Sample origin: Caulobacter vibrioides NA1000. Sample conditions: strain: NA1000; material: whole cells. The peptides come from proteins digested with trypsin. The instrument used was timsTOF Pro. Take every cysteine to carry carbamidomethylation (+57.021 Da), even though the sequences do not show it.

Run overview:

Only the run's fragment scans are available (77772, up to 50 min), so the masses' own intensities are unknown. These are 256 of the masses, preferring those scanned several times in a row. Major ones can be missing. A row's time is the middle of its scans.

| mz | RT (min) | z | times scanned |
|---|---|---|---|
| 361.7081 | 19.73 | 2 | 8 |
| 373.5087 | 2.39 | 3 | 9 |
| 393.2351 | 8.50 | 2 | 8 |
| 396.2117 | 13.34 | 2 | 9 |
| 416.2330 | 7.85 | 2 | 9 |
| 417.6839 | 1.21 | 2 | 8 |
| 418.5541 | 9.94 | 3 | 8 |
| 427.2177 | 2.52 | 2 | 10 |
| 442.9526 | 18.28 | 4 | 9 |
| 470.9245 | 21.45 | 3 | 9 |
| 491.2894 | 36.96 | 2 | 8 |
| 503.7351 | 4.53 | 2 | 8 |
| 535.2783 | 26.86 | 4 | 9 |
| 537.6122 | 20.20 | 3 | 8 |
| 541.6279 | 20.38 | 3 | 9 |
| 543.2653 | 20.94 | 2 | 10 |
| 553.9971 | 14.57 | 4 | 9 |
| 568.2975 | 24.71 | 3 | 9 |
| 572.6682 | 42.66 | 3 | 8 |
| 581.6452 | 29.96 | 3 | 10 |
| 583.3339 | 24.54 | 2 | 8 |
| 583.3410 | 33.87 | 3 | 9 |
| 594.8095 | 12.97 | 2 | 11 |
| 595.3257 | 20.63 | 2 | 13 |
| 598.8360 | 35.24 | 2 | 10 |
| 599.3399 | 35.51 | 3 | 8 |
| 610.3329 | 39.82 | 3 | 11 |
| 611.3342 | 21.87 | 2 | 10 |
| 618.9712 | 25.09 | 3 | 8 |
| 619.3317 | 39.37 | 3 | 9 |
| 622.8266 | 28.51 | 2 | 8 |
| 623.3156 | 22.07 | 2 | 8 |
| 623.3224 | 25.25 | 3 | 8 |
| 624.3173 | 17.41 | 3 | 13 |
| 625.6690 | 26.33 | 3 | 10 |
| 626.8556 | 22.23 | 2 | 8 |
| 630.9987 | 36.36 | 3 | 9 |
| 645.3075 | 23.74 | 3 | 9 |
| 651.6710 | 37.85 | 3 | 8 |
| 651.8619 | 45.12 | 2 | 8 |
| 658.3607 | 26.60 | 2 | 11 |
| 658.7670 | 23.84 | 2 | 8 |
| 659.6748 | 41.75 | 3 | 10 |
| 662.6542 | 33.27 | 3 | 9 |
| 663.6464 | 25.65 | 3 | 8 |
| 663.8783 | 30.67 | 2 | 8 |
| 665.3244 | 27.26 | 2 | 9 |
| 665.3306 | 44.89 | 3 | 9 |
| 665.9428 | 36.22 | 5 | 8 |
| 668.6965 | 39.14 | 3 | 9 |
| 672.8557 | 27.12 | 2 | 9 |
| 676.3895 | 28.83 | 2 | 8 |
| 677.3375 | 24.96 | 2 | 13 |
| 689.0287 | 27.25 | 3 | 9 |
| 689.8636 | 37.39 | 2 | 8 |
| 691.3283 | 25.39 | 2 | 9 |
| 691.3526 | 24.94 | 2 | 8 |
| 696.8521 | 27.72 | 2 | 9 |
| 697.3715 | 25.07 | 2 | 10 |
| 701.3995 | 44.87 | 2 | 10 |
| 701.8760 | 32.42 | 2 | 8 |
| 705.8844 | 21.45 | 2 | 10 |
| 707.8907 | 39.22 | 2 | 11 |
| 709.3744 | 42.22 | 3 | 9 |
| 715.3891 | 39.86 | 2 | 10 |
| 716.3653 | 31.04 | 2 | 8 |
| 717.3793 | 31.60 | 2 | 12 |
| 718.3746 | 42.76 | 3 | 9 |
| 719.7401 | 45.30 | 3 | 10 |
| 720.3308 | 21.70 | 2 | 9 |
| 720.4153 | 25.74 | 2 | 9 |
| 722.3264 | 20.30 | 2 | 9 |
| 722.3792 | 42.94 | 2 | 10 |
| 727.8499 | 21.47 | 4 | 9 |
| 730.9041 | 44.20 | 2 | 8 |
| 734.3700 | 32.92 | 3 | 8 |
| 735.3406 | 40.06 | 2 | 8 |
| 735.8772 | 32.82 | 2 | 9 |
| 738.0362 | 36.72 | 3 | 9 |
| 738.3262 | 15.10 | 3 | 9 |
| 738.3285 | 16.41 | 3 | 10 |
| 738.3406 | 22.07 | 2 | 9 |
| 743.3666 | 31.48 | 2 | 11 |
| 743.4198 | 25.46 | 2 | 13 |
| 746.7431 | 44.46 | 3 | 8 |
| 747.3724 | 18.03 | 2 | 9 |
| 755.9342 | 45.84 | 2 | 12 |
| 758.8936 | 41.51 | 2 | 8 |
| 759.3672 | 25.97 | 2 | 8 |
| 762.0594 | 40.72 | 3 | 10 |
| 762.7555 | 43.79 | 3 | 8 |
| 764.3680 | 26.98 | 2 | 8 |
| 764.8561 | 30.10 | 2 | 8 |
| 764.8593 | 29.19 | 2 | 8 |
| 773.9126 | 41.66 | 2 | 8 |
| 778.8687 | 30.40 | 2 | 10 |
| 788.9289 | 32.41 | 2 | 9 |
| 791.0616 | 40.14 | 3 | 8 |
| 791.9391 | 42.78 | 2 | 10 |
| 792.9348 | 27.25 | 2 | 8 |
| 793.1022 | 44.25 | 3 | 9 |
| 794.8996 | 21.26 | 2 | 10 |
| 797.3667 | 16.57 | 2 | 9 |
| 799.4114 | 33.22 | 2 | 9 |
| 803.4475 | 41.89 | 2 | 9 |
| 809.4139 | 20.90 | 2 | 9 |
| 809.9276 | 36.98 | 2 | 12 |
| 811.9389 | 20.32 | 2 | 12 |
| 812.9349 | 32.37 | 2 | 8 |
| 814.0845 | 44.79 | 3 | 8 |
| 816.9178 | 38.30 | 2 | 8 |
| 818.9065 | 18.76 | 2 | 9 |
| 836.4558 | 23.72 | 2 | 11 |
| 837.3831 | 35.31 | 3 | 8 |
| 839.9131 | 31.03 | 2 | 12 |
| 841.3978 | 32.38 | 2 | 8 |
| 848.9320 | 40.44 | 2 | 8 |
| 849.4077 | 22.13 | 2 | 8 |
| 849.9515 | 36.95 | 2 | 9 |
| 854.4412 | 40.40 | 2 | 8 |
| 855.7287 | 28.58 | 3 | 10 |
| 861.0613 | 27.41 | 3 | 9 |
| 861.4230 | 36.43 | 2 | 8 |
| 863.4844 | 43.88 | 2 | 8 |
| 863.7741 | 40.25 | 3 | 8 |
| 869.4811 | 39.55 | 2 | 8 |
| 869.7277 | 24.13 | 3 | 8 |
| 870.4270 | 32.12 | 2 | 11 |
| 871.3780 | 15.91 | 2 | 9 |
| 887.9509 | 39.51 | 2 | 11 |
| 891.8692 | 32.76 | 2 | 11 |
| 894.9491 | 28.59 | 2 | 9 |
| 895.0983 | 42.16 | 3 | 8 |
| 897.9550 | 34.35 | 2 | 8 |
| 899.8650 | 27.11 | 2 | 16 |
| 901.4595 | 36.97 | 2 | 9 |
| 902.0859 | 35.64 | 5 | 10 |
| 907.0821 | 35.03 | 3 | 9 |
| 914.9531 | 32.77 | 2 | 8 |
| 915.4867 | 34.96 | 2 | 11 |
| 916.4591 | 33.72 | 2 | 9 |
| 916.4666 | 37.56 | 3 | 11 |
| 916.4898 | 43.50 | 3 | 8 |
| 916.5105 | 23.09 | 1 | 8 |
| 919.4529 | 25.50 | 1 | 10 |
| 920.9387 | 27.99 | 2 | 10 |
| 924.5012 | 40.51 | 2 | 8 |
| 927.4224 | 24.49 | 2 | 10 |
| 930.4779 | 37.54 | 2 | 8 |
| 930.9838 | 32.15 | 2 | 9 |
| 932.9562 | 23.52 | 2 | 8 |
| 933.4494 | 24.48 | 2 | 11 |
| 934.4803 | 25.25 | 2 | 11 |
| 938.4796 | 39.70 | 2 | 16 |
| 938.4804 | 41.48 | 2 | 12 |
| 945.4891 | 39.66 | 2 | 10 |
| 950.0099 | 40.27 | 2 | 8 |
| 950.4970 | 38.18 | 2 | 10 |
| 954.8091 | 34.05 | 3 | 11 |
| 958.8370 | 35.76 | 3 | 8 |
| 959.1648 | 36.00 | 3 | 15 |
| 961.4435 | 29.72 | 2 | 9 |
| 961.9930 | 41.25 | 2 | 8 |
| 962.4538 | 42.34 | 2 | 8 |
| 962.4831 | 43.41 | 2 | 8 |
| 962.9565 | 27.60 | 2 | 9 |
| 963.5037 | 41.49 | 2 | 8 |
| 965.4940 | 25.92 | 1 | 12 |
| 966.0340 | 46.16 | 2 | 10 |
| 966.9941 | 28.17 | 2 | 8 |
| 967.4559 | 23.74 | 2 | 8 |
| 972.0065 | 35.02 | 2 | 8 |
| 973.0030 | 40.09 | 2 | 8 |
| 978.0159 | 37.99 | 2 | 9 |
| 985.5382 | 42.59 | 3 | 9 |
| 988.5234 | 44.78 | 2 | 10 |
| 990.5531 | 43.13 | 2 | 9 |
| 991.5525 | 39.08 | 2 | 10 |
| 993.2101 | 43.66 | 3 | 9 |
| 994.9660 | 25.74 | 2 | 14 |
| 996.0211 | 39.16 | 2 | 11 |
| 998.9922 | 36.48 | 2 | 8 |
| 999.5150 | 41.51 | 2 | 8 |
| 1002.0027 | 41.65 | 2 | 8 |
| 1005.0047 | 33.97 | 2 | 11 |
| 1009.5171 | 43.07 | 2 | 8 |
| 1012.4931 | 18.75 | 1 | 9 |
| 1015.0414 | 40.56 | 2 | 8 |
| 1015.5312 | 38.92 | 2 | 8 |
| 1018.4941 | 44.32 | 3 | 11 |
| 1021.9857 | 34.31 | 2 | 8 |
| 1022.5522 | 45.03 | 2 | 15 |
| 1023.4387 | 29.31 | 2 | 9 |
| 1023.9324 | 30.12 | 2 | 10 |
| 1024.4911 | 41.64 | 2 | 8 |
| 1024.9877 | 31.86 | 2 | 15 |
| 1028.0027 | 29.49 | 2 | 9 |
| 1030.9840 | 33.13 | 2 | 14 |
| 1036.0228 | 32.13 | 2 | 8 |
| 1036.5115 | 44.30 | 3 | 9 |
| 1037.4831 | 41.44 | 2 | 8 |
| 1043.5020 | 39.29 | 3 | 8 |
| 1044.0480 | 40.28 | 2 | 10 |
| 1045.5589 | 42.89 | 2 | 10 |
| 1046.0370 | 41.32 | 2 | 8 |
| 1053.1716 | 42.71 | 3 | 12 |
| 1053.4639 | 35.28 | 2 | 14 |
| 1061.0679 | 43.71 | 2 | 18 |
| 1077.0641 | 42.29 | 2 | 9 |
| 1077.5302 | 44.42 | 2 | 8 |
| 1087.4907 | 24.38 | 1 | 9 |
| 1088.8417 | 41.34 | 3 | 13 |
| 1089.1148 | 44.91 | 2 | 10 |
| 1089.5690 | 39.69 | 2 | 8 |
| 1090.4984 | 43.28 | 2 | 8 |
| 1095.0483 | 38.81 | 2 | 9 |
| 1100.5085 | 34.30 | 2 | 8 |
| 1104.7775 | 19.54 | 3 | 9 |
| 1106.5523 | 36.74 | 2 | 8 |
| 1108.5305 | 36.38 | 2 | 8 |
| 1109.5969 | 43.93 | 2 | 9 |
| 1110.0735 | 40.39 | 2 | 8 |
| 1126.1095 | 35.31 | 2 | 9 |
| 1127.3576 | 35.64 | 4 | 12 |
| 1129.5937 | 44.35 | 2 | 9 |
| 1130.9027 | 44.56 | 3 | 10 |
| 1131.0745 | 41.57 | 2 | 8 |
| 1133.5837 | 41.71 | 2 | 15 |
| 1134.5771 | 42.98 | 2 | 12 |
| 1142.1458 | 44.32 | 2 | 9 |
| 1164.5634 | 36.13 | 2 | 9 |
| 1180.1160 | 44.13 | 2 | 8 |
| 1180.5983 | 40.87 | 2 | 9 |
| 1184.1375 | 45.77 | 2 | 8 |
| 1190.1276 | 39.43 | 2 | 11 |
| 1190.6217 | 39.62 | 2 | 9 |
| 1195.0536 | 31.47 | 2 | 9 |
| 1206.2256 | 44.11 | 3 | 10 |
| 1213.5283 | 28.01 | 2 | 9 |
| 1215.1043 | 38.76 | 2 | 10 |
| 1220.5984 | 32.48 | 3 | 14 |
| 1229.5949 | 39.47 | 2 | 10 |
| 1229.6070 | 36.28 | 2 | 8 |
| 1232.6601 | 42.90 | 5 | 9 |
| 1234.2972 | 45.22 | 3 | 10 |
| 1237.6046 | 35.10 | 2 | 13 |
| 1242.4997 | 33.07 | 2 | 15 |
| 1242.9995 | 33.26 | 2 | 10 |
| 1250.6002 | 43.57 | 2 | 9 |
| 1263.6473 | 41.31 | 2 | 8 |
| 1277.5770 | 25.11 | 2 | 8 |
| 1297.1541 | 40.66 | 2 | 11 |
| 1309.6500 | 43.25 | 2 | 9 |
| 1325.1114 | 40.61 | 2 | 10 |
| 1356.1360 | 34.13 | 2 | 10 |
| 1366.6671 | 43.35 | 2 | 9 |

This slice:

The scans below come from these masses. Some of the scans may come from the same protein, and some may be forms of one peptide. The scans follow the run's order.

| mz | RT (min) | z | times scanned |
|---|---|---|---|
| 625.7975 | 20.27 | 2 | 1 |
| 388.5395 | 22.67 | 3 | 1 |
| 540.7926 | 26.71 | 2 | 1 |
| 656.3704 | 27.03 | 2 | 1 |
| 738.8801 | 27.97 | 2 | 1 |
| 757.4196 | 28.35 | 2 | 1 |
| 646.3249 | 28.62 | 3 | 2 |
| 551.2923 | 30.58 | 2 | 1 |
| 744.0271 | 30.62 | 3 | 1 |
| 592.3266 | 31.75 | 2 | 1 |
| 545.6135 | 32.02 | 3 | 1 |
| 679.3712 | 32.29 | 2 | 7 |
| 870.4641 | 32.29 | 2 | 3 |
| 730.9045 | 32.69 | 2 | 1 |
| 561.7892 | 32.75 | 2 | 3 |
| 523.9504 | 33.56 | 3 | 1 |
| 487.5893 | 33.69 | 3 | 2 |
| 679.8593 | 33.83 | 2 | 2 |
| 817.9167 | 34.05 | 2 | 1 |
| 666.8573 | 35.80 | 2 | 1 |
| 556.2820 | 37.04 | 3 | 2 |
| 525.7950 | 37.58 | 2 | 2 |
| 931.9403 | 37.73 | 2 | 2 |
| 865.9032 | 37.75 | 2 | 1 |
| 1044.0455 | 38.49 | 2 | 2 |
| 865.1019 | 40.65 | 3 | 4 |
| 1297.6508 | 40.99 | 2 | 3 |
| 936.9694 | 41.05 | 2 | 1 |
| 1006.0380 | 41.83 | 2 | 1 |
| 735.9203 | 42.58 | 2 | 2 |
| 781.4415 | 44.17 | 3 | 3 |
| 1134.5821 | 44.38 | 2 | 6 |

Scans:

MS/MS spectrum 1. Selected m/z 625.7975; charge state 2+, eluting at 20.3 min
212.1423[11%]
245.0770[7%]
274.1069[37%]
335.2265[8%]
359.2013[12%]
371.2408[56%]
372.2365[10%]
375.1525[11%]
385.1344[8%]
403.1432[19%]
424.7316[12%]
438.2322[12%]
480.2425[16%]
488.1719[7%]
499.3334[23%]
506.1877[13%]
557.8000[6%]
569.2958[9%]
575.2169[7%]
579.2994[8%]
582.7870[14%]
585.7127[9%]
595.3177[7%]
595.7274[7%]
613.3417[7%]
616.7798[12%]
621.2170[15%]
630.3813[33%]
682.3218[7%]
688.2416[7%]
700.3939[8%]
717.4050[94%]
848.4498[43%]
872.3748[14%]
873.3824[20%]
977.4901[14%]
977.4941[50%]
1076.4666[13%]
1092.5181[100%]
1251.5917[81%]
Matched peaks:
mz,ion
371.24,y3
499.33,y4
630.38,y5
717.41,y6
359.20,y6++
848.45,y7
424.73,y7++
977.49,y8
1092.52,y9
274.11,b3
403.14,b4
621.22,b6
1076.47,b10
613.34,y5-NH3
700.39,y6-NH3
480.24,y8-H2O++
385.13,b4-H2O
375.15,a4
616.78,precursor-H2O++
245.08,int(DE)
Peptide matches:
1. SADEMSMKPVR (confidence 99%)

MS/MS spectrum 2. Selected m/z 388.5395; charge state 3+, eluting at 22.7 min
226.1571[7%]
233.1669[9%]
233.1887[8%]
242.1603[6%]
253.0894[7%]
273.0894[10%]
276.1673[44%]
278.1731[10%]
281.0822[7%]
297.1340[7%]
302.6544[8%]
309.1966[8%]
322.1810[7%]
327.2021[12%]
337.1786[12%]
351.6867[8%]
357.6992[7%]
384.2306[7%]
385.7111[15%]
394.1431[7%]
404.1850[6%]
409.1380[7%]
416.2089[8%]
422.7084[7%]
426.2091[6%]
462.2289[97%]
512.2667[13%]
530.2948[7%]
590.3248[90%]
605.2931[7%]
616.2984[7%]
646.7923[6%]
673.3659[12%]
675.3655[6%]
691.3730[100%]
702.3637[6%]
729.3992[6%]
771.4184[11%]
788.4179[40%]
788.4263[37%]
Matched peaks:
mz,ion
276.17,y2
462.23,y4
590.32,y5
691.37,y6
788.43,y7
673.37,y6-H2O
385.71,y7-H2O++
233.17,a2
327.20,int(PTK)
Peptide matches:
1. LFDPTKGETR (confidence 99%)

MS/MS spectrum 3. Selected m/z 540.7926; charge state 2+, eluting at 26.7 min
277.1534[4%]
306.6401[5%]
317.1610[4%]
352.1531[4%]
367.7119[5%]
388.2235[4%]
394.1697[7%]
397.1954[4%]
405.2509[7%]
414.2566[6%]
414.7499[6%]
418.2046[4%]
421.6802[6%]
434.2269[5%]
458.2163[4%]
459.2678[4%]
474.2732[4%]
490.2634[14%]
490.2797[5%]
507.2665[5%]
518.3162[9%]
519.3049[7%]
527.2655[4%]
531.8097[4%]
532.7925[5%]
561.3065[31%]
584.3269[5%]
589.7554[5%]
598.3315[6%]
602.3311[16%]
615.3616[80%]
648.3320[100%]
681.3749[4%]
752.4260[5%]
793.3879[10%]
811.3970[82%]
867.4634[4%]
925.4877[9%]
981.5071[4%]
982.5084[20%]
Matched peaks:
mz,ion
490.26,y4
561.31,y5
648.33,y6
811.40,y7
981.51,y9
793.39,y7-H2O
397.20,y7-H2O++
277.15,int(LY)
Peptide matches:
1. VGLYSASEVR (confidence 90%)

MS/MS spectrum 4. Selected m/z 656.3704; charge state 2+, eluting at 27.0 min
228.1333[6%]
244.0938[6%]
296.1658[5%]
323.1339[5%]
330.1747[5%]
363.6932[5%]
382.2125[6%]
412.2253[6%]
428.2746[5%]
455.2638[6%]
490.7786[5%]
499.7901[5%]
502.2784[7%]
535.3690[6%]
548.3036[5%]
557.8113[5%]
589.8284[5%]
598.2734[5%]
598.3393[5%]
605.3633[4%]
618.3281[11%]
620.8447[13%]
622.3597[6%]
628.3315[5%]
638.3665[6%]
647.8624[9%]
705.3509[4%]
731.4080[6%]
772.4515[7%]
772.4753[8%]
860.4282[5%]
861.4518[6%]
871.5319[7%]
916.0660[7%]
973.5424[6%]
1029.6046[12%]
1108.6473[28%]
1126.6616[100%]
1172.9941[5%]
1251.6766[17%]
Matched peaks:
mz,ion
772.48,y6
871.53,y7
1029.60,y9
1126.66,y10
620.84,y11++
1108.65,y10-H2O
323.13,b4-NH3
647.86,precursor-NH3++
244.09,int(NE)
Peptide matches:
1. ANPGTVNELLRK (confidence 90%)

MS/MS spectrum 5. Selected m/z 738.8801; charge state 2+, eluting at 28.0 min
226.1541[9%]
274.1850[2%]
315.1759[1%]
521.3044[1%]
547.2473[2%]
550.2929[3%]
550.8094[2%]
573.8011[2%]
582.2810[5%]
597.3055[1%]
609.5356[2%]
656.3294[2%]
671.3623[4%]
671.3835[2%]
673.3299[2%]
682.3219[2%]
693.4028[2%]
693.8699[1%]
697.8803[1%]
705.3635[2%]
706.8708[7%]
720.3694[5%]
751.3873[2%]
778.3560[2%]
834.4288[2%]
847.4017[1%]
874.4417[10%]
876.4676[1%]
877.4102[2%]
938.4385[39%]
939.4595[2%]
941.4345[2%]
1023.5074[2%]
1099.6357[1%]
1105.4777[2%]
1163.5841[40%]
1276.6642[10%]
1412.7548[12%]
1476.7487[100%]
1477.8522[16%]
Matched peaks:
mz,ion
274.19,y2
938.44,y8
1163.58,y10
1276.66,y11
693.40,b7
720.37,y6-CH4SO
874.44,y8-CH4SO
521.30,b5-H2O
1476.75,precursor
Peptide matches:
1. AELPKPGEM(+15.99)SFVR (confidence 90%)

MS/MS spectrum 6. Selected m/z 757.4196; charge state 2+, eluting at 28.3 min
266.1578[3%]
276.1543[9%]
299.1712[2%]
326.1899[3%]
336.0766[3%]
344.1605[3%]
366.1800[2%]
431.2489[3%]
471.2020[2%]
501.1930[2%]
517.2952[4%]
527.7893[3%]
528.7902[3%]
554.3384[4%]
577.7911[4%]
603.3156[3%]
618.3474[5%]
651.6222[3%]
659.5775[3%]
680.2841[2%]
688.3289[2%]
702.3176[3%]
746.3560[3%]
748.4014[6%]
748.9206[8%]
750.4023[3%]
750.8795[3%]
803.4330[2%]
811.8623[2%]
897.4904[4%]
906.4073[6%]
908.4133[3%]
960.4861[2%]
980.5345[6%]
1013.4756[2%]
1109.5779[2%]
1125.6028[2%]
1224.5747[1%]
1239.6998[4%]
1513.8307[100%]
Matched peaks:
mz,ion
276.15,y2
517.30,y5
618.35,y6
960.49,y9
554.34,b5
527.79,b10++
1125.60,b11
980.53,b9-NH3
748.40,precursor-H2O++
748.92,precursor-NH3++
1513.83,precursor
Peptide matches:
1. RGLVQINDTGAIEK (confidence 90%)

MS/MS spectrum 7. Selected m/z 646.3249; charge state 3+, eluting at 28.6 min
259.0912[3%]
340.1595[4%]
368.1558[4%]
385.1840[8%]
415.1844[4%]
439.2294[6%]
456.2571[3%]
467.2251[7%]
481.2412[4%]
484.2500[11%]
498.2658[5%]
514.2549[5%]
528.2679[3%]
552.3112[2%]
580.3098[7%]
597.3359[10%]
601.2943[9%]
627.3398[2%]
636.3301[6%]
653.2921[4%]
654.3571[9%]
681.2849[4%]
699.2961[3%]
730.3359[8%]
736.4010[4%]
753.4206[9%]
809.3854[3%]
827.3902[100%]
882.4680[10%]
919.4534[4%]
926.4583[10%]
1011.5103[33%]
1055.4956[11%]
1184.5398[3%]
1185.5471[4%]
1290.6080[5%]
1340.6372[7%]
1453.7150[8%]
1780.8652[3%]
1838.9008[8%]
Matched peaks:
mz,ion
514.25,y4
601.29,y5
730.34,y6
827.39,y7
926.46,y8
1055.50,y9
1184.54,y10
1340.64,y12
1453.72,y13
1780.87,y17
919.45,y18++
385.18,b5
484.25,b6
597.34,b7
654.36,b8
753.42,b9
882.47,b10
1011.51,b11
809.39,y7-H2O
368.16,b5-NH3
467.23,b6-NH3
580.31,b7-NH3
736.40,b9-NH3
456.26,a6
259.09,int(EE)
415.18,int(GVEE)
681.28,int(PESETH)
1185.55,y10 isotope
Peptide matches:
1. VGGGNVIGVEEVPESETHK (confidence 99%)

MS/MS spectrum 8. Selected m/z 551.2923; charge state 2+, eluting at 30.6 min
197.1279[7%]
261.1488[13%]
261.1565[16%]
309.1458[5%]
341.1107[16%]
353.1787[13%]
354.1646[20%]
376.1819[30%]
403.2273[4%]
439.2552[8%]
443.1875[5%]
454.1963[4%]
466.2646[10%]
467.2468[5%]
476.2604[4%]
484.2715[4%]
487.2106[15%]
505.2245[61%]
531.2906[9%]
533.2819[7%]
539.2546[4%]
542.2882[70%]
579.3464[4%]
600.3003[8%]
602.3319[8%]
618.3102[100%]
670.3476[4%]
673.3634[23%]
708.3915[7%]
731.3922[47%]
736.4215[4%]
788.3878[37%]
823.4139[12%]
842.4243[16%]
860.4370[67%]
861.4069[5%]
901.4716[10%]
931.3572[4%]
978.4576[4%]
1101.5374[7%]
Matched peaks:
mz,ion
261.16,y3
376.18,y4
505.22,y5
618.31,y6
731.39,y7
860.44,y8
484.27,b4
487.21,y5-H2O
600.30,y6-H2O
842.42,y8-H2O
353.18,b3-H2O
354.16,b3-NH3
466.26,b4-H2O
467.25,b4-NH3
579.35,b5-H2O
708.39,b6-H2O
823.41,b7-H2O
542.29,precursor-H2O++
Peptide matches:
1. QIEILEDGGK (confidence 99%)

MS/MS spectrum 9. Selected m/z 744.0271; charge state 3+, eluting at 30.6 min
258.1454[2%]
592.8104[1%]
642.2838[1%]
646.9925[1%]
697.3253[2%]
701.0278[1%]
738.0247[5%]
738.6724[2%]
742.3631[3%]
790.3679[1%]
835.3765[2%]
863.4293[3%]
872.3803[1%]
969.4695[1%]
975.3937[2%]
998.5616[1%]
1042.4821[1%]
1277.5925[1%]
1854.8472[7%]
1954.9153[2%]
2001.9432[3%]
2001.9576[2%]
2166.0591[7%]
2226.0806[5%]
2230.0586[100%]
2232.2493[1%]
Matched peaks:
mz,ion
998.56,y9
592.81,y11++
863.43,y15++
1854.85,y16
2001.94,y17
642.28,b5
975.39,b7
1954.92,b17
1042.48,b18++
258.15,y2-H2O
738.02,precursor-H2O+++
2230.06,precursor
Peptide matches:
1. EVFEHM(+15.99)WAGEGRPAEIVEK (confidence 99%)

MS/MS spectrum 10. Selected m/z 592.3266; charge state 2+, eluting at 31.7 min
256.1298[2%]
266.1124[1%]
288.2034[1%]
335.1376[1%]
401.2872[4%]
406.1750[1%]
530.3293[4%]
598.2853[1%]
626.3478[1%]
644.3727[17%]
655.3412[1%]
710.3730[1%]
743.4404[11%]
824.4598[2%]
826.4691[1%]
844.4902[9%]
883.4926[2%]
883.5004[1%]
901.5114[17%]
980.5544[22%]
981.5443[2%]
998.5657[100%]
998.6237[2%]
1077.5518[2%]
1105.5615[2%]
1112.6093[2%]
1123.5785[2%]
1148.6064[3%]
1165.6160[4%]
Against scan 4, the neutral mass is about 128.09 Da lighter. Moved by the same mass: that scan's y6 to 644.37 (y5 here), y7 to 743.44 (y6 here), y9 to 901.51 (y8 here), y10 to 998.57 (y9 here).
Matched peaks:
mz,ion
288.20,y2
401.29,y3
530.33,y4
644.37,y5
743.44,y6
844.49,y7
901.51,y8
998.57,y9
1112.61,y10
883.50,y8-H2O
980.55,y9-H2O
981.54,y9-NH3
266.11,b3-NH3
256.13,int(PGT)
598.29,int(PGTVNE)
Peptide matches:
1. ANPGTVNELLR (confidence 99%)

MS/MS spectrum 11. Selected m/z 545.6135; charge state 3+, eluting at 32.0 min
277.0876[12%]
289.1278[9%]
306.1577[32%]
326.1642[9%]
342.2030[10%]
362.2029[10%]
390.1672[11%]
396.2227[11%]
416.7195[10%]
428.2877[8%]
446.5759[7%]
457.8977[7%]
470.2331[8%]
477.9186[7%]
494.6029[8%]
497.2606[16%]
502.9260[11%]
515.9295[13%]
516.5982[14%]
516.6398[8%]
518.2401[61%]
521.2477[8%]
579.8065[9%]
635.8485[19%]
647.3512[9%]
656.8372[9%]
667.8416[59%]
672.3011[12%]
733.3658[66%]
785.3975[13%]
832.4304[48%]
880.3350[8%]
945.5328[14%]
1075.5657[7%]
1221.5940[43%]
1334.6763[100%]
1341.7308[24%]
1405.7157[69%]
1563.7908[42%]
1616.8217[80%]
Matched peaks:
mz,ion
306.16,y2
518.24,y4
733.37,y6
832.43,y7
416.72,y7++
1221.59,y10
1334.68,y11
667.84,y11++
1405.72,y12
502.93,y13+++
1563.79,y14
289.13,y2-NH3
396.22,b5-H2O
672.30,b7-H2O
342.20,int(EIV)
390.17,int(LM(+15.99)E)
428.29,int(IVSK)
Peptide matches:
1. AGTALM(+15.99)EIVSKPDMR (confidence 99%)

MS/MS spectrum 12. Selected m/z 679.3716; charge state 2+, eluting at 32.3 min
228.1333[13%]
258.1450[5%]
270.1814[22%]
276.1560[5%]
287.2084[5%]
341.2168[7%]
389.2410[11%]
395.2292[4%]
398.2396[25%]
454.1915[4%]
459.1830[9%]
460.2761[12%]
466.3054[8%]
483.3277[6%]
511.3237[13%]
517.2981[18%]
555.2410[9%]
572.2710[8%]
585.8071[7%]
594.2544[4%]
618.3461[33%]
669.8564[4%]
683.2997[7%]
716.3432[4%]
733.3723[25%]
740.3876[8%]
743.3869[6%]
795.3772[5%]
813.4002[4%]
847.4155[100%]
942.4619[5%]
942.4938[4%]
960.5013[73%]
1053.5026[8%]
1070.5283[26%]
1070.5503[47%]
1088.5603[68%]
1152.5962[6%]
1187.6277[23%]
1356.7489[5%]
Compared with scan 6, this peptide measures about 156.10 Da lighter. The peaks in common include scan 6's y2, y5, y6 and y9. Shifted by that mass: scan 6's b5 to 398.24 (b4 here).
Matched peaks:
mz,ion
276.16,y2
389.24,y3
460.28,y4
517.30,y5
618.35,y6
733.37,y7
847.42,y8
960.50,y9
1088.56,y10
1187.63,y11
270.18,b3
398.24,b4
511.32,b5
740.39,b7
258.15,y2-H2O
716.34,y7-NH3
942.49,y9-H2O
1070.55,y10-H2O
585.81,y11-NH3++
483.33,a5
228.13,int(VQ)
341.22,int(LVQ)
Peptide matches:
1. GLVQINDTGAIEK (confidence 99%)

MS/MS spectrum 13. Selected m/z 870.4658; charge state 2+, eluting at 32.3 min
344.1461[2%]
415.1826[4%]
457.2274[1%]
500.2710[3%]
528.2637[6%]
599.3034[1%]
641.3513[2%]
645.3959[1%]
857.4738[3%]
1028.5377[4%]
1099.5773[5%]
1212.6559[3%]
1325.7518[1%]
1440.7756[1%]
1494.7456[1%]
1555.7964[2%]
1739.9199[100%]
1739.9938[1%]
Matched peaks:
mz,ion
645.40,y6
857.47,y8
1028.54,y10
1099.58,y11
1212.66,y12
1325.75,y13
1440.78,y14
1555.80,y15
415.18,b4
528.26,b5
641.35,b6
1494.75,b15
500.27,y5-NH3
1739.92,precursor
344.15,int(IDD)
457.23,int(IDDL)
Peptide matches:
1. AIDDLIAGNPDKAEAVK (confidence 99%)

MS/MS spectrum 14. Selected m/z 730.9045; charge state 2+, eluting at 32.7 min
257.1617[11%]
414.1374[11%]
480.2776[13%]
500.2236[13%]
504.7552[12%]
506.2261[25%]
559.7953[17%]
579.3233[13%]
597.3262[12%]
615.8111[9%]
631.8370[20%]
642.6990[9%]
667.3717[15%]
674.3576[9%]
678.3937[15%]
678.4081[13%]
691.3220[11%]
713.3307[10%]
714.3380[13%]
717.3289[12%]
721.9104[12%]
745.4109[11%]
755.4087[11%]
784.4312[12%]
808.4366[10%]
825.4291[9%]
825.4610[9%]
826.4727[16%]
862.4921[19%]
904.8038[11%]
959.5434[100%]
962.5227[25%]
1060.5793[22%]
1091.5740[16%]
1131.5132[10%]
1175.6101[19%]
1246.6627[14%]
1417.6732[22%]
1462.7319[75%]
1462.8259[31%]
Matched peaks:
mz,ion
579.32,y5
678.39,y6
825.46,y7
962.52,y8
1091.57,y9
257.16,b3
808.44,y7-NH3
721.91,precursor-H2O++
Peptide matches:
1. KAGIEHFVFVTGR (confidence 99%)

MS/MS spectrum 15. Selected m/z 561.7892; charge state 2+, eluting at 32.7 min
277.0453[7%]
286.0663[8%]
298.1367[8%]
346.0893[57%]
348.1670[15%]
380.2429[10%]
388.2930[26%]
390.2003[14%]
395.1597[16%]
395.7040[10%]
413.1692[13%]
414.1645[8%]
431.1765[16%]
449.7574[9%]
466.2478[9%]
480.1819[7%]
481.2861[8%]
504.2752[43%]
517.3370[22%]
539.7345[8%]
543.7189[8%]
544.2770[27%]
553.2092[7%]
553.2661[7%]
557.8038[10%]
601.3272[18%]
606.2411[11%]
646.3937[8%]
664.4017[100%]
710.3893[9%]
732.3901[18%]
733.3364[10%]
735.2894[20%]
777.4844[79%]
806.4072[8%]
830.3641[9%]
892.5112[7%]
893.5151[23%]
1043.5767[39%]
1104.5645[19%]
Matched peaks:
mz,ion
388.29,y3
517.34,y4
664.40,y5
777.48,y6
892.51,y7
504.28,y8++
346.09,b3
606.24,b5
735.29,b6
646.39,y5-H2O
380.24,y6-H2O++
830.36,b7-H2O
553.27,precursor-NH3++
390.20,int(LFE)
Peptide matches:
1. DN(+0.98)DLFELKK (confidence 98%)

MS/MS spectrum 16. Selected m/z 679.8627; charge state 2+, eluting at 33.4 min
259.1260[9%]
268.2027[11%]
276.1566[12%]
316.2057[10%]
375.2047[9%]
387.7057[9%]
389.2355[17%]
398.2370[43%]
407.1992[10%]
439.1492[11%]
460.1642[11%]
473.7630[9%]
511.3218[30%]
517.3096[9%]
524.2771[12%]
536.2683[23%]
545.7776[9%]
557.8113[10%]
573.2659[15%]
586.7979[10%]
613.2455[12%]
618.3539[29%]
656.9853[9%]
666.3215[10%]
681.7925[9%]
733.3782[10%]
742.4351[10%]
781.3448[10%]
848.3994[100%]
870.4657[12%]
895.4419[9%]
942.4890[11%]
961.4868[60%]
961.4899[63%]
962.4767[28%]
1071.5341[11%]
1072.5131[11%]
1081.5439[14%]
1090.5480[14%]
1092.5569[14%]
Against scan 12, this peptide measures about 0.98 Da heavier. Shared peaks include scan 12's b4, b5, y2, y3, y6 and y7. Moved by the same mass: scan 12's y8 to 848.40, y9 to 961.49.
Matched peaks:
mz,ion
276.16,y2
389.24,y3
618.35,y6
733.38,y7
848.40,y8
961.49,y9
398.24,b4
511.32,b5
259.13,y2-NH3
1071.53,y10-H2O
1072.51,y10-NH3
536.27,y10-H2O++
Peptide matches:
1. GLVQIN(+0.98)DTGAIEK (confidence 99%)

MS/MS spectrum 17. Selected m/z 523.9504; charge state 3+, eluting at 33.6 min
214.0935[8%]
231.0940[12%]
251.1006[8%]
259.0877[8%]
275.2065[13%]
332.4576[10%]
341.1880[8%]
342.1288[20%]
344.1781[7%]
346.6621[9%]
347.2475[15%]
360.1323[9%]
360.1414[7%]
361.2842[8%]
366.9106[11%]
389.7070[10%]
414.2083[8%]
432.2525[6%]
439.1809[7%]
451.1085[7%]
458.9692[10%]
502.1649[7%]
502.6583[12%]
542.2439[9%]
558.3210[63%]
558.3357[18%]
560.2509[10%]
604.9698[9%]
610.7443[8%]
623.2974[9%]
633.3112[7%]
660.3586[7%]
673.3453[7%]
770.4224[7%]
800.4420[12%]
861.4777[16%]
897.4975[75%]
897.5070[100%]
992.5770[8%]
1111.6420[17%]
Matched peaks:
mz,ion
275.21,y2
558.32,y5
800.44,y7
897.51,y8
1111.64,y10
560.25,b5
673.35,b6
992.58,y9-H2O
542.24,b5-H2O
342.13,int(EET-H2O)
344.18,int(ETL)
360.14,int(EET)
623.30,int(PELPDA)
Peptide matches:
1. SIEETLPELPDAKK (confidence 90%)

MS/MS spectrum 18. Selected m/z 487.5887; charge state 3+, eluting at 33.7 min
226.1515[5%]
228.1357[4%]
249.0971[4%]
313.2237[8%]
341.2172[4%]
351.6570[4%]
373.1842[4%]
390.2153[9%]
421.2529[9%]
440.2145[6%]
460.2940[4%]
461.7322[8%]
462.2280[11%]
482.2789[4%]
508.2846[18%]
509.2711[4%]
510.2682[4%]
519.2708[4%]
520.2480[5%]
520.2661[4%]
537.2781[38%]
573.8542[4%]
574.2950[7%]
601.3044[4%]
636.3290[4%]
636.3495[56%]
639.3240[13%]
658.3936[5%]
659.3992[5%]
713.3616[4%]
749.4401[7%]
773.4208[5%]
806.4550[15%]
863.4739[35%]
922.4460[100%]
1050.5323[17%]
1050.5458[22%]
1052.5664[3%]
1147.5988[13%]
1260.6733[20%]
Compared with scan 5, the neutral mass is about 16.00 Da lighter. Shifted by that mass: that scan's y8 to 922.45, y10 to 1147.60, y11 to 1260.67.
Matched peaks:
mz,ion
421.25,y3
508.28,y4
639.32,y5
922.45,y8
461.73,y8++
1050.55,y9
1147.60,y10
574.30,y10++
1260.67,y11
509.27,int(PKPGE)
Peptide matches:
1. AELPKPGEMSFVR (confidence 99%)

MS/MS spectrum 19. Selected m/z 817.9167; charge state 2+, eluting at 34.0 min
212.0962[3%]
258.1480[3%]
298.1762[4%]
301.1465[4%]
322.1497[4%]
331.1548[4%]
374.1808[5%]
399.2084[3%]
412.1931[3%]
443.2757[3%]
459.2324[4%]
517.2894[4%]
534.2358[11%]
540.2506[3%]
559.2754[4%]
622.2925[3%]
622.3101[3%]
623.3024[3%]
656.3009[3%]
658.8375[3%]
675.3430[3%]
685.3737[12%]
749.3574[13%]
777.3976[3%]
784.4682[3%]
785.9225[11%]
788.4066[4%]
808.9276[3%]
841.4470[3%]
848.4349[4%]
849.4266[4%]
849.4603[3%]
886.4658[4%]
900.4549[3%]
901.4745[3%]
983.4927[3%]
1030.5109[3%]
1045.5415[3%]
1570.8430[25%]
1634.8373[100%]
Matched peaks:
mz,ion
322.15,y2
534.24,y4
749.36,y6
848.43,y7
301.15,b4
886.47,b9
658.84,y11-H2O++
656.30,b7-H2O
Peptide matches:
1. AGTALMEIVSKPDM(+15.99)R (confidence 90%)

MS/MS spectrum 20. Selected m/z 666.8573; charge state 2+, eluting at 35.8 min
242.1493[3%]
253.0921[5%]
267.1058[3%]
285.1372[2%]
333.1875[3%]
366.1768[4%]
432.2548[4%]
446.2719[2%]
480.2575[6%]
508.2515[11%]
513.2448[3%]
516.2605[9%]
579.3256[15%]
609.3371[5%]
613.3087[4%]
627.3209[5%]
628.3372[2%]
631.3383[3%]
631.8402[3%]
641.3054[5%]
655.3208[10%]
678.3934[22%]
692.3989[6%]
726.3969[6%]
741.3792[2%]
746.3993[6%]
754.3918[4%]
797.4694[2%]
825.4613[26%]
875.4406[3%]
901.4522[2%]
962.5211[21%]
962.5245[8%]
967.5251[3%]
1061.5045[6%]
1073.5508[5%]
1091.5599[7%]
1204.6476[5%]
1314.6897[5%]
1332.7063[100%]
Compared with scan 14, the neutral mass is about 128.09 Da lighter. The peaks in common include scan 14's y5, y6, y7, y8 and y9.
Matched peaks:
mz,ion
333.19,y3
432.25,y4
579.33,y5
678.39,y6
825.46,y7
962.52,y8
1091.56,y9
1204.65,y10
631.34,y11++
242.15,b3
508.25,b5
655.32,b6
754.39,b7
901.45,b8
1073.55,y9-H2O
480.26,a5
627.32,a6
726.40,a7
1332.71,precursor
285.14,int(HF)
513.24,int(EHFV)
631.84,y11++ isotope
Peptide matches:
1. AGIEHFVFVTGR (confidence 99%)

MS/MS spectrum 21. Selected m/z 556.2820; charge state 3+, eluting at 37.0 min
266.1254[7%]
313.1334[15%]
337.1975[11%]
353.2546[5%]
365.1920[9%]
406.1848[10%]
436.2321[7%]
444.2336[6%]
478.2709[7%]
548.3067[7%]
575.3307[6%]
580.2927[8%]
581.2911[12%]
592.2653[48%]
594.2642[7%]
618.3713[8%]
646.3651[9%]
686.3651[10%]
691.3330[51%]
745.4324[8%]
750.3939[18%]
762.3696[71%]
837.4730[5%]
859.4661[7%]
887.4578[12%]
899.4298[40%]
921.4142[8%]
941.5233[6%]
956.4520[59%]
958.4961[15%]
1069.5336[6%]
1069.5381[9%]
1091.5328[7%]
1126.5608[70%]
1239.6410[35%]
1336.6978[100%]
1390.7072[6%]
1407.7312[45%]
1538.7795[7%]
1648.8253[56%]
Matched peaks:
mz,ion
406.18,y3
592.27,y4
691.33,y5
762.37,y6
899.43,y7
956.45,y8
1069.54,y9
1126.56,y10
1239.64,y11
1336.70,y12
1407.73,y13
1538.78,y14
1390.71,y13-NH3
313.13,b3-H2O
580.29,b6-H2O
750.39,b8-H2O
887.46,b9-H2O
444.23,b9-H2O++
958.50,b10-H2O
266.13,int(GHA)
365.19,int(GLGH)
575.33,int(PLGLGH)
Peptide matches:
1. QMAPLGLGHAVWCAR (confidence 99%)

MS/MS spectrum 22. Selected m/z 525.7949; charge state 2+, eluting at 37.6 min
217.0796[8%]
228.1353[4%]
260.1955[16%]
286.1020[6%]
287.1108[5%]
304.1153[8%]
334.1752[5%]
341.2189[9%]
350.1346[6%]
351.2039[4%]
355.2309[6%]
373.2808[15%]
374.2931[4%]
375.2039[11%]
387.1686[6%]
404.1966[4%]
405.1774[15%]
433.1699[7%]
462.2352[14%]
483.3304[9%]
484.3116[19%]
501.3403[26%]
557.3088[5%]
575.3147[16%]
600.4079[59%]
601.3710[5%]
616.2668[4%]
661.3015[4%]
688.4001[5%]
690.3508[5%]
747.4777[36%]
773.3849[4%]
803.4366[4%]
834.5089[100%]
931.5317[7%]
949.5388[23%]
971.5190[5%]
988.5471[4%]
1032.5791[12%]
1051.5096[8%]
Matched peaks:
mz,ion
260.20,y2
373.28,y3
501.34,y4
600.41,y5
747.48,y6
834.51,y7
949.54,y8
217.08,b2
304.12,b3
483.33,y4-H2O
484.31,y4-NH3
931.53,y8-H2O
286.10,b3-H2O
433.17,b4-H2O
773.38,b7-H2O
228.14,int(VQ)
334.18,int(SFV)
341.22,int(VQI)
350.13,int(DSF)
375.20,int(FVQ)
462.24,int(SFVQ)
Peptide matches:
1. TDSFVQILK (confidence 99%)

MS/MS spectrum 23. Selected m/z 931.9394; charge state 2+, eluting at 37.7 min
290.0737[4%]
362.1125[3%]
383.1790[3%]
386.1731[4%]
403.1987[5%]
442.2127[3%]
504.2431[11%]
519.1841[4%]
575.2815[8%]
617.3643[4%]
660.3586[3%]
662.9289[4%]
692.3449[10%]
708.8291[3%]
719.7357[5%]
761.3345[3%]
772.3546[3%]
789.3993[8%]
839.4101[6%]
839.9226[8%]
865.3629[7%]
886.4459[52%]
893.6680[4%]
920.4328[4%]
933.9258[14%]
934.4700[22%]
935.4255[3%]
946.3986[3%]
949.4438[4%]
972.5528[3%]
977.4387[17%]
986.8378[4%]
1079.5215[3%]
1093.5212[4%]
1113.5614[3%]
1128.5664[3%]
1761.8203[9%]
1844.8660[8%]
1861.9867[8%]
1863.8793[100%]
Matched peaks:
mz,ion
692.34,y6
789.40,y7
886.45,y8
1128.57,y10
1761.82,y16
403.20,b4
504.24,b5
575.28,b6
977.44,b9
772.35,y7-NH3
949.44,a9
Peptide matches:
1. TPGFTACELPPPEFGSR (confidence 99%)

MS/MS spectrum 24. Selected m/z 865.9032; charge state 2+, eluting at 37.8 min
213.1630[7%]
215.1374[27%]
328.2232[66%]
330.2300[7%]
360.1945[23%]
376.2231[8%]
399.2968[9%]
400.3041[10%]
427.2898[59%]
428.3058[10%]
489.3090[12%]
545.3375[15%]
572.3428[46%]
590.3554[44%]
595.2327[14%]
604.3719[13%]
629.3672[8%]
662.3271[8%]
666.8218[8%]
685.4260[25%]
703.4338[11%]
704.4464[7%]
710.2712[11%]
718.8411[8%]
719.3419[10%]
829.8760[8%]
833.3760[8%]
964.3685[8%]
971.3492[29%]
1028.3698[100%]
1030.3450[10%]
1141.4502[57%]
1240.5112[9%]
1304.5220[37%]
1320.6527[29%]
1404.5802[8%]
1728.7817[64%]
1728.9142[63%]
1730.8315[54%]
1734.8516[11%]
Matched peaks:
mz,ion
595.23,y5
710.27,y6
971.35,y8
1028.37,y9
1141.45,y10
1304.52,y11
215.14,b2
328.22,b3
427.29,b4
590.36,b5
703.43,b6
964.37,y9-CH4SO
1240.51,y11-CH4SO
572.34,b5-H2O
685.43,b6-H2O
399.30,a4
376.22,int(LVY)
489.31,int(ILVY)
Peptide matches:
1. TILVYLGTCDGDM(+15.99)EK (confidence 99%)

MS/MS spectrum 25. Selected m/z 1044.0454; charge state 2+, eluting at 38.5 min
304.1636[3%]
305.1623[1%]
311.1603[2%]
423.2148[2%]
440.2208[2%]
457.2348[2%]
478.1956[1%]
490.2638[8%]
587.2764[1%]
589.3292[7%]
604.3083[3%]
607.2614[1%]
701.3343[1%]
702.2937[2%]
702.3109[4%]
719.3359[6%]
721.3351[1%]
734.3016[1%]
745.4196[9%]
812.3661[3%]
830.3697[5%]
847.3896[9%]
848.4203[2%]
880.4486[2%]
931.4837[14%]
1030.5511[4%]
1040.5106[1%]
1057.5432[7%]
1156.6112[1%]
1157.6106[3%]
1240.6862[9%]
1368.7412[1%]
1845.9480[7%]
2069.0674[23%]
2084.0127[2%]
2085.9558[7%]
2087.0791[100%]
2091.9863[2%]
Matched peaks:
mz,ion
304.16,y2
490.26,y4
589.33,y5
745.42,y7
931.48,y9
1030.55,y10
1240.69,y12
1368.74,y13
1845.95,y17
457.23,b4
604.31,b5
719.34,b6
847.39,b7
1057.54,b9
1156.61,b10
440.22,b4-NH3
587.28,b5-NH3
701.33,b6-H2O
702.31,b6-NH3
830.37,b7-NH3
1040.51,b9-NH3
2087.08,precursor
478.20,int(SQFD)
Peptide matches:
1. QISQFDQPIVGEGVVSVER (confidence 99%)

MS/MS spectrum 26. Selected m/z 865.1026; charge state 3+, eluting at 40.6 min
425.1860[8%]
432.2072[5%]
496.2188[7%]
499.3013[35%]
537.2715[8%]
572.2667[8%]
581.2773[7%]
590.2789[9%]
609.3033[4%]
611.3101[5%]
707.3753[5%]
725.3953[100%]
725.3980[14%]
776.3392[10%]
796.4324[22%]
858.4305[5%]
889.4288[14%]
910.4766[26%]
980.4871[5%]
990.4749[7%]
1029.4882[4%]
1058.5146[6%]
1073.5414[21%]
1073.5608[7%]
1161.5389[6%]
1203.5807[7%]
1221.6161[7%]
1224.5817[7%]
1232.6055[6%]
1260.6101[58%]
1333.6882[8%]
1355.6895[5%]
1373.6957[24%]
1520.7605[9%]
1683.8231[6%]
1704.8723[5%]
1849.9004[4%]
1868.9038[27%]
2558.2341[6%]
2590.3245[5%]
Matched peaks:
mz,ion
499.30,y4
725.40,y6
796.43,y7
910.48,y8
1073.54,y9
537.27,y9++
1333.69,y11
1704.87,y15
432.21,b4
590.28,b6
776.34,b8
889.43,b9
990.47,b10
1161.54,b12
1260.61,b13
1373.70,b14
1520.76,b15
1683.82,b16
1868.90,b18
611.31,y5-NH3
1203.58,y10-NH3
572.27,b6-H2O
1029.49,b11-H2O
1355.69,b14-H2O
1232.61,a13
425.19,int(FYN)
496.22,int(FYNA)
Peptide matches:
1. TTTQSAGEITGNVLFYNAPEPLNR (confidence 99%)

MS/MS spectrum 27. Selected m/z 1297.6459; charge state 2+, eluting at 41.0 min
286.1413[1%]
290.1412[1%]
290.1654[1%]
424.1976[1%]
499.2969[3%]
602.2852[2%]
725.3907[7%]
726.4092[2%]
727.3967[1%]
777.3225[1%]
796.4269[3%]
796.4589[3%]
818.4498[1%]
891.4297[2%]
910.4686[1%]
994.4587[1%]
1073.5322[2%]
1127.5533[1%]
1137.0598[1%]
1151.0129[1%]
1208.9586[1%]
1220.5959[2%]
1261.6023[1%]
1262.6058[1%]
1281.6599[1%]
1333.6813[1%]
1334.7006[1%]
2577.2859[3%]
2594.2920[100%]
Against scan 26, the neutral mass is about 0.99 Da heavier. The peaks in common include that scan's y4, y6, y7, y8, y9 and y11. Moved by the same mass: that scan's b8 to 777.32.
Matched peaks:
mz,ion
499.30,y4
725.39,y6
796.43,y7
910.47,y8
1073.53,y9
1220.60,y10
1333.68,y11
777.32,b8
1137.06,y21-H2O++
286.14,b3-H2O
Peptide matches:
1. TTTQ(+0.98)SAGEITGNVLFYNAPEPLNR (confidence 75%)
2. TTTQSAGEITGNVLFYNAPEPLNR isolated at M+1 (confidence 5%)

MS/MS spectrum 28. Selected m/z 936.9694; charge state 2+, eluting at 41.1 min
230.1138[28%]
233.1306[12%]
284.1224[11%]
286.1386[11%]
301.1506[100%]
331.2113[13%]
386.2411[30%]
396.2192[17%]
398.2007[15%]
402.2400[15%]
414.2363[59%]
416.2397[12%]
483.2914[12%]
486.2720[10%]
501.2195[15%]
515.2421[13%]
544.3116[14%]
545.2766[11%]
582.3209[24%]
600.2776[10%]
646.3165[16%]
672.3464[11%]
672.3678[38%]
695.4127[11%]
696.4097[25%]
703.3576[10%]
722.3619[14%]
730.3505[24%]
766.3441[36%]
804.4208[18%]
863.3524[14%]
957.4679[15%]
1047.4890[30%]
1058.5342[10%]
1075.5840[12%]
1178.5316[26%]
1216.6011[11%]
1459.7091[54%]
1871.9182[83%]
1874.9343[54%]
Matched peaks:
mz,ion
331.21,y3
402.24,y4
703.36,y6
1047.49,y9
1178.53,y10
646.32,y11++
1459.71,y13
730.35,y13++
230.11,b2
301.15,b3
414.24,b4
582.32,b6
695.41,b7
515.24,y9-H2O++
284.12,b3-NH3
396.22,b4-H2O
386.24,a4
Peptide matches:
1. TQALPAIMTDQWDAGVR (confidence 99%)

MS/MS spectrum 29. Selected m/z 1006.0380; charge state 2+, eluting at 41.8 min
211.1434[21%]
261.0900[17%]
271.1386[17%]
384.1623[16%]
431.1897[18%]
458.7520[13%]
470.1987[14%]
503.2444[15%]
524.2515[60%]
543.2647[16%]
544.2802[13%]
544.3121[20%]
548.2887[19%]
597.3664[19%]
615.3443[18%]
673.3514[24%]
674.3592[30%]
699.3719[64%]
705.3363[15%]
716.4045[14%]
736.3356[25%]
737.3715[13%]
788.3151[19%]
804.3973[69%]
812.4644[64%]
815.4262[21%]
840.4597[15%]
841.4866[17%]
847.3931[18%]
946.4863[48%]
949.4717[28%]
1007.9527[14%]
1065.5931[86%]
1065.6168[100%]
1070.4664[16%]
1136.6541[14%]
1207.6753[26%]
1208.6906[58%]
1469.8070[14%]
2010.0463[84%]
Matched peaks:
mz,ion
699.37,y6
812.46,y7
1065.62,y10
1136.65,y11
1207.68,y12
1469.81,y14
261.09,b2
705.34,b6
804.40,b7
946.49,b9
524.25,b5-H2O
211.14,int(PI)
544.31,int(PIYVA)
Peptide matches:
1. EMAPIYVAAPGVLPQEVAR (confidence 90%)

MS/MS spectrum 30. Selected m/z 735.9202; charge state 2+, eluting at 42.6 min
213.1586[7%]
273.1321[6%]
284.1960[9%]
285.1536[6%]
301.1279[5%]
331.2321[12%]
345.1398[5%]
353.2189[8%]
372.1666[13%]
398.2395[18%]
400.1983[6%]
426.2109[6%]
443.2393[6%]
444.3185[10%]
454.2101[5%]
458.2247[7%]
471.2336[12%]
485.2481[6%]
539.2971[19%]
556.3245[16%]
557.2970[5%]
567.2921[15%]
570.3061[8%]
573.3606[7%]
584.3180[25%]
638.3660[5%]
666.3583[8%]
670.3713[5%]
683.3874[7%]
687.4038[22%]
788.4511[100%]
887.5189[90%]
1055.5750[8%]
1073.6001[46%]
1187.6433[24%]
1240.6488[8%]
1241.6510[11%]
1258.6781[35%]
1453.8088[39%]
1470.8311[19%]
Matched peaks:
mz,ion
331.23,y3
444.32,y4
573.36,y5
687.40,y6
788.45,y7
887.52,y8
1073.60,y9
1187.64,y10
1258.68,y11
213.16,b2
284.20,b3
398.24,b4
584.32,b5
683.39,b6
670.37,y6-NH3
1241.65,y11-NH3
567.29,b5-NH3
666.36,b6-NH3
556.32,a5
1470.83,precursor
273.13,int(NW-CO)
285.15,int(VAN)
301.13,int(NW)
345.14,int(TNE)
372.17,int(ANW)
400.20,int(NWV)
458.22,int(TNEL)
471.23,int(VANW)
Peptide matches:
1. LVANWVTNELLAK (confidence 99%)

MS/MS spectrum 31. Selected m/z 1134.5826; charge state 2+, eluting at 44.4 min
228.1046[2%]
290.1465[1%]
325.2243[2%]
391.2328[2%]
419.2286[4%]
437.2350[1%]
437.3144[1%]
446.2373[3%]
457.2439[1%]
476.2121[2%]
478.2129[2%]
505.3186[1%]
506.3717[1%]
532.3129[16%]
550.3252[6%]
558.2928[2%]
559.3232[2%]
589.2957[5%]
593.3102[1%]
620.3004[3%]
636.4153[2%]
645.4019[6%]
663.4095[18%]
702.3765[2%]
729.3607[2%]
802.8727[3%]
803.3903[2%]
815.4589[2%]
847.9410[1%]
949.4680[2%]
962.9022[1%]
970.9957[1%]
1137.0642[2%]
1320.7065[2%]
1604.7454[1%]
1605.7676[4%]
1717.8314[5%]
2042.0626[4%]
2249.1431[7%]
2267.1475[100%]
Matched peaks:
mz,ion
290.15,y2
476.21,y4
589.30,y5
702.38,y6
815.46,y7
457.24,b4
620.30,b5
Peptide matches:
1. LQSQYGLSAYDAGVLIIDADR (confidence 90%)
Probable co-eluting peptide: EPPILLPGAADFTEEQIEAAR/2 at m/z 1134.08, with y4 446.24, b5 550.33, y5 559.32, b6 663.41

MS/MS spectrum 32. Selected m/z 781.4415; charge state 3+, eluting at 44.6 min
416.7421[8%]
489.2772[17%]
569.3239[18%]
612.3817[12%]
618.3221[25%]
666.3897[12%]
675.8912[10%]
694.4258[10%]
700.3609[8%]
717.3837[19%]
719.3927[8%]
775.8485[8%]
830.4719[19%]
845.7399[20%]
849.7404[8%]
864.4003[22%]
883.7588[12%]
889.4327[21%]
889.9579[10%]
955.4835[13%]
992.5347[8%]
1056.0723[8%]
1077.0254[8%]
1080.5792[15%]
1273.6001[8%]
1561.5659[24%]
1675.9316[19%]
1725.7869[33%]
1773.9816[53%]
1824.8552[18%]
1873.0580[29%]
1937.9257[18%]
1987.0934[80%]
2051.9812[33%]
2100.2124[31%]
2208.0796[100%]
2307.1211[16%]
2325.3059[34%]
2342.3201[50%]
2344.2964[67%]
Matched peaks:
mz,ion
489.28,y4
618.32,y5
717.38,y6
830.47,y7
1080.58,y9
1773.98,y15
1873.06,y16
1987.09,y17
2100.21,y18
569.32,b5
700.36,y6-NH3
666.39,b12-H2O++
Peptide matches:
1. ELLNVVDRPILSYIVEEGRK (confidence 90%)

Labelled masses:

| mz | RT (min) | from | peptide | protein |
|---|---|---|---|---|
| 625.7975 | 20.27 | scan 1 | SADEMSMKPVR | UTP--glucose-1-phosphate uridylyltransferase (A0A0H3CCD6) |
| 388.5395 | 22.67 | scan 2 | LFDPTKGETR | gatB |
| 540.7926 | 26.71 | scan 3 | VGLYSASEVR | TonB-dependent receptor (A0A0H3C632) |
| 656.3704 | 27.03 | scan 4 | ANPGTVNELLRK | gatB |
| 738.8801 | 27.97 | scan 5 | AELPKPGEM(+15.99)SFVR | UTP--glucose-1-phosphate uridylyltransferase (A0A0H3CCD6) |
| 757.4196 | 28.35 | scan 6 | RGLVQINDTGAIEK | gatB |
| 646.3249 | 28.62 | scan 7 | VGGGNVIGVEEVPESETHK | UTP--glucose-1-phosphate uridylyltransferase (A0A0H3CCD6) |
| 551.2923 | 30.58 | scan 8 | QIEILEDGGK | gatB |
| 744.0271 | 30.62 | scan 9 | EVFEHM(+15.99)WAGEGRPAEIVEK | gatB |
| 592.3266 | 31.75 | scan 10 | ANPGTVNELLR | gatB |
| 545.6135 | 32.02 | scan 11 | AGTALM(+15.99)EIVSKPDMR | gatB |
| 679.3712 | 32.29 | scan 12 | GLVQINDTGAIEK | gatB |
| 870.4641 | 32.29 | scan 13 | AIDDLIAGNPDKAEAVK | gatB |
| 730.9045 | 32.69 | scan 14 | KAGIEHFVFVTGR | UTP--glucose-1-phosphate uridylyltransferase (A0A0H3CCD6) |
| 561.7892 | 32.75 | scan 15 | DN(+0.98)DLFELKK | SapC surface layer protein (A0A0H3C4Q7) |
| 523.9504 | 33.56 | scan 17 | SIEETLPELPDAKK | gatB |
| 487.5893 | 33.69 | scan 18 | AELPKPGEMSFVR | UTP--glucose-1-phosphate uridylyltransferase (A0A0H3CCD6) |
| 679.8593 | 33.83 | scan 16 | GLVQIN(+0.98)DTGAIEK | gatB |
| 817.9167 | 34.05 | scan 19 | AGTALMEIVSKPDM(+15.99)R | gatB |
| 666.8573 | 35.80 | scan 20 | AGIEHFVFVTGR | UTP--glucose-1-phosphate uridylyltransferase (A0A0H3CCD6) |
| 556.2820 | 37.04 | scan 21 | QMAPLGLGHAVWCAR | UTP--glucose-1-phosphate uridylyltransferase (A0A0H3CCD6) |
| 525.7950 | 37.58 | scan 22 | TDSFVQILK | SapC surface layer protein (A0A0H3C4Q7) |
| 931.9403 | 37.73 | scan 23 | TPGFTACELPPPEFGSR | Uncharacterized protein (A0A0H3C5W4) |
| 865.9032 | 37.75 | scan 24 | TILVYLGTCDGDM(+15.99)EK | gatB |
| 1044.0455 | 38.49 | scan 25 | QISQFDQPIVGEGVVSVER | gatB |
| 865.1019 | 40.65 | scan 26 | TTTQSAGEITGNVLFYNAPEPLNR | SapC surface layer protein (A0A0H3C4Q7) |
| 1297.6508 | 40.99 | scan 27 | TTTQ(+0.98)SAGEITGNVLFYNAPEPLNR (uncertain) | SapC surface layer protein (A0A0H3C4Q7), if the peptide is right |
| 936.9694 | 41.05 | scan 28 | TQALPAIMTDQWDAGVR | TonB-dependent receptor (A0A0H3C632) |
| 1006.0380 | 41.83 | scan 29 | EMAPIYVAAPGVLPQEVAR | TonB-dependent receptor (A0A0H3C632) |
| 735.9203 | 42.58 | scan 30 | LVANWVTNELLAK | gatB |
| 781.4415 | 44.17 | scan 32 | ELLNVVDRPILSYIVEEGRK | UTP--glucose-1-phosphate uridylyltransferase (A0A0H3CCD6) |
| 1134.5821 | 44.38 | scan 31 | LQSQYGLSAYDAGVLIIDADR | gatB |

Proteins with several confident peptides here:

- Scans 1, 5, 7, 14, 18, 20, 21 and 32: 7 peptides of UTP--glucose-1-phosphate uridylyltransferase (CCNA_03752, A0A0H3CCD6). These scans cover residues 2-12, 35-66, 99-126 and 160-178 of its 298 residues.
- Scans 2, 4, 6, 8, 9, 10, 11, 12, 13, 16, 17, 19, 24, 25, 30 and 31: 14 peptides of Aspartyl/glutamyl-tRNA(Asn/Gln) amidotransferase subunit B (gatB, Q9A5L1). These scans cover residues 103-121, 159-173, 187-201, 256-265, 272-281, 312-325, 328-348, 363-375, 412-461 and 482-493 of its 498 residues.
- Scans 3, 28 and 29: 3 peptides of TonB-dependent receptor (CCNA_00700, A0A0H3C632). These scans cover residues 49-58, 199-217 and 443-459 of its 641 residues.
- Scans 15, 22 and 26: 3 peptides of SapC surface layer protein (CCNA_00215, A0A0H3C4Q7). These scans cover residues 2-25 and 167-184 of its 262 residues. Scan 27 may belong here too.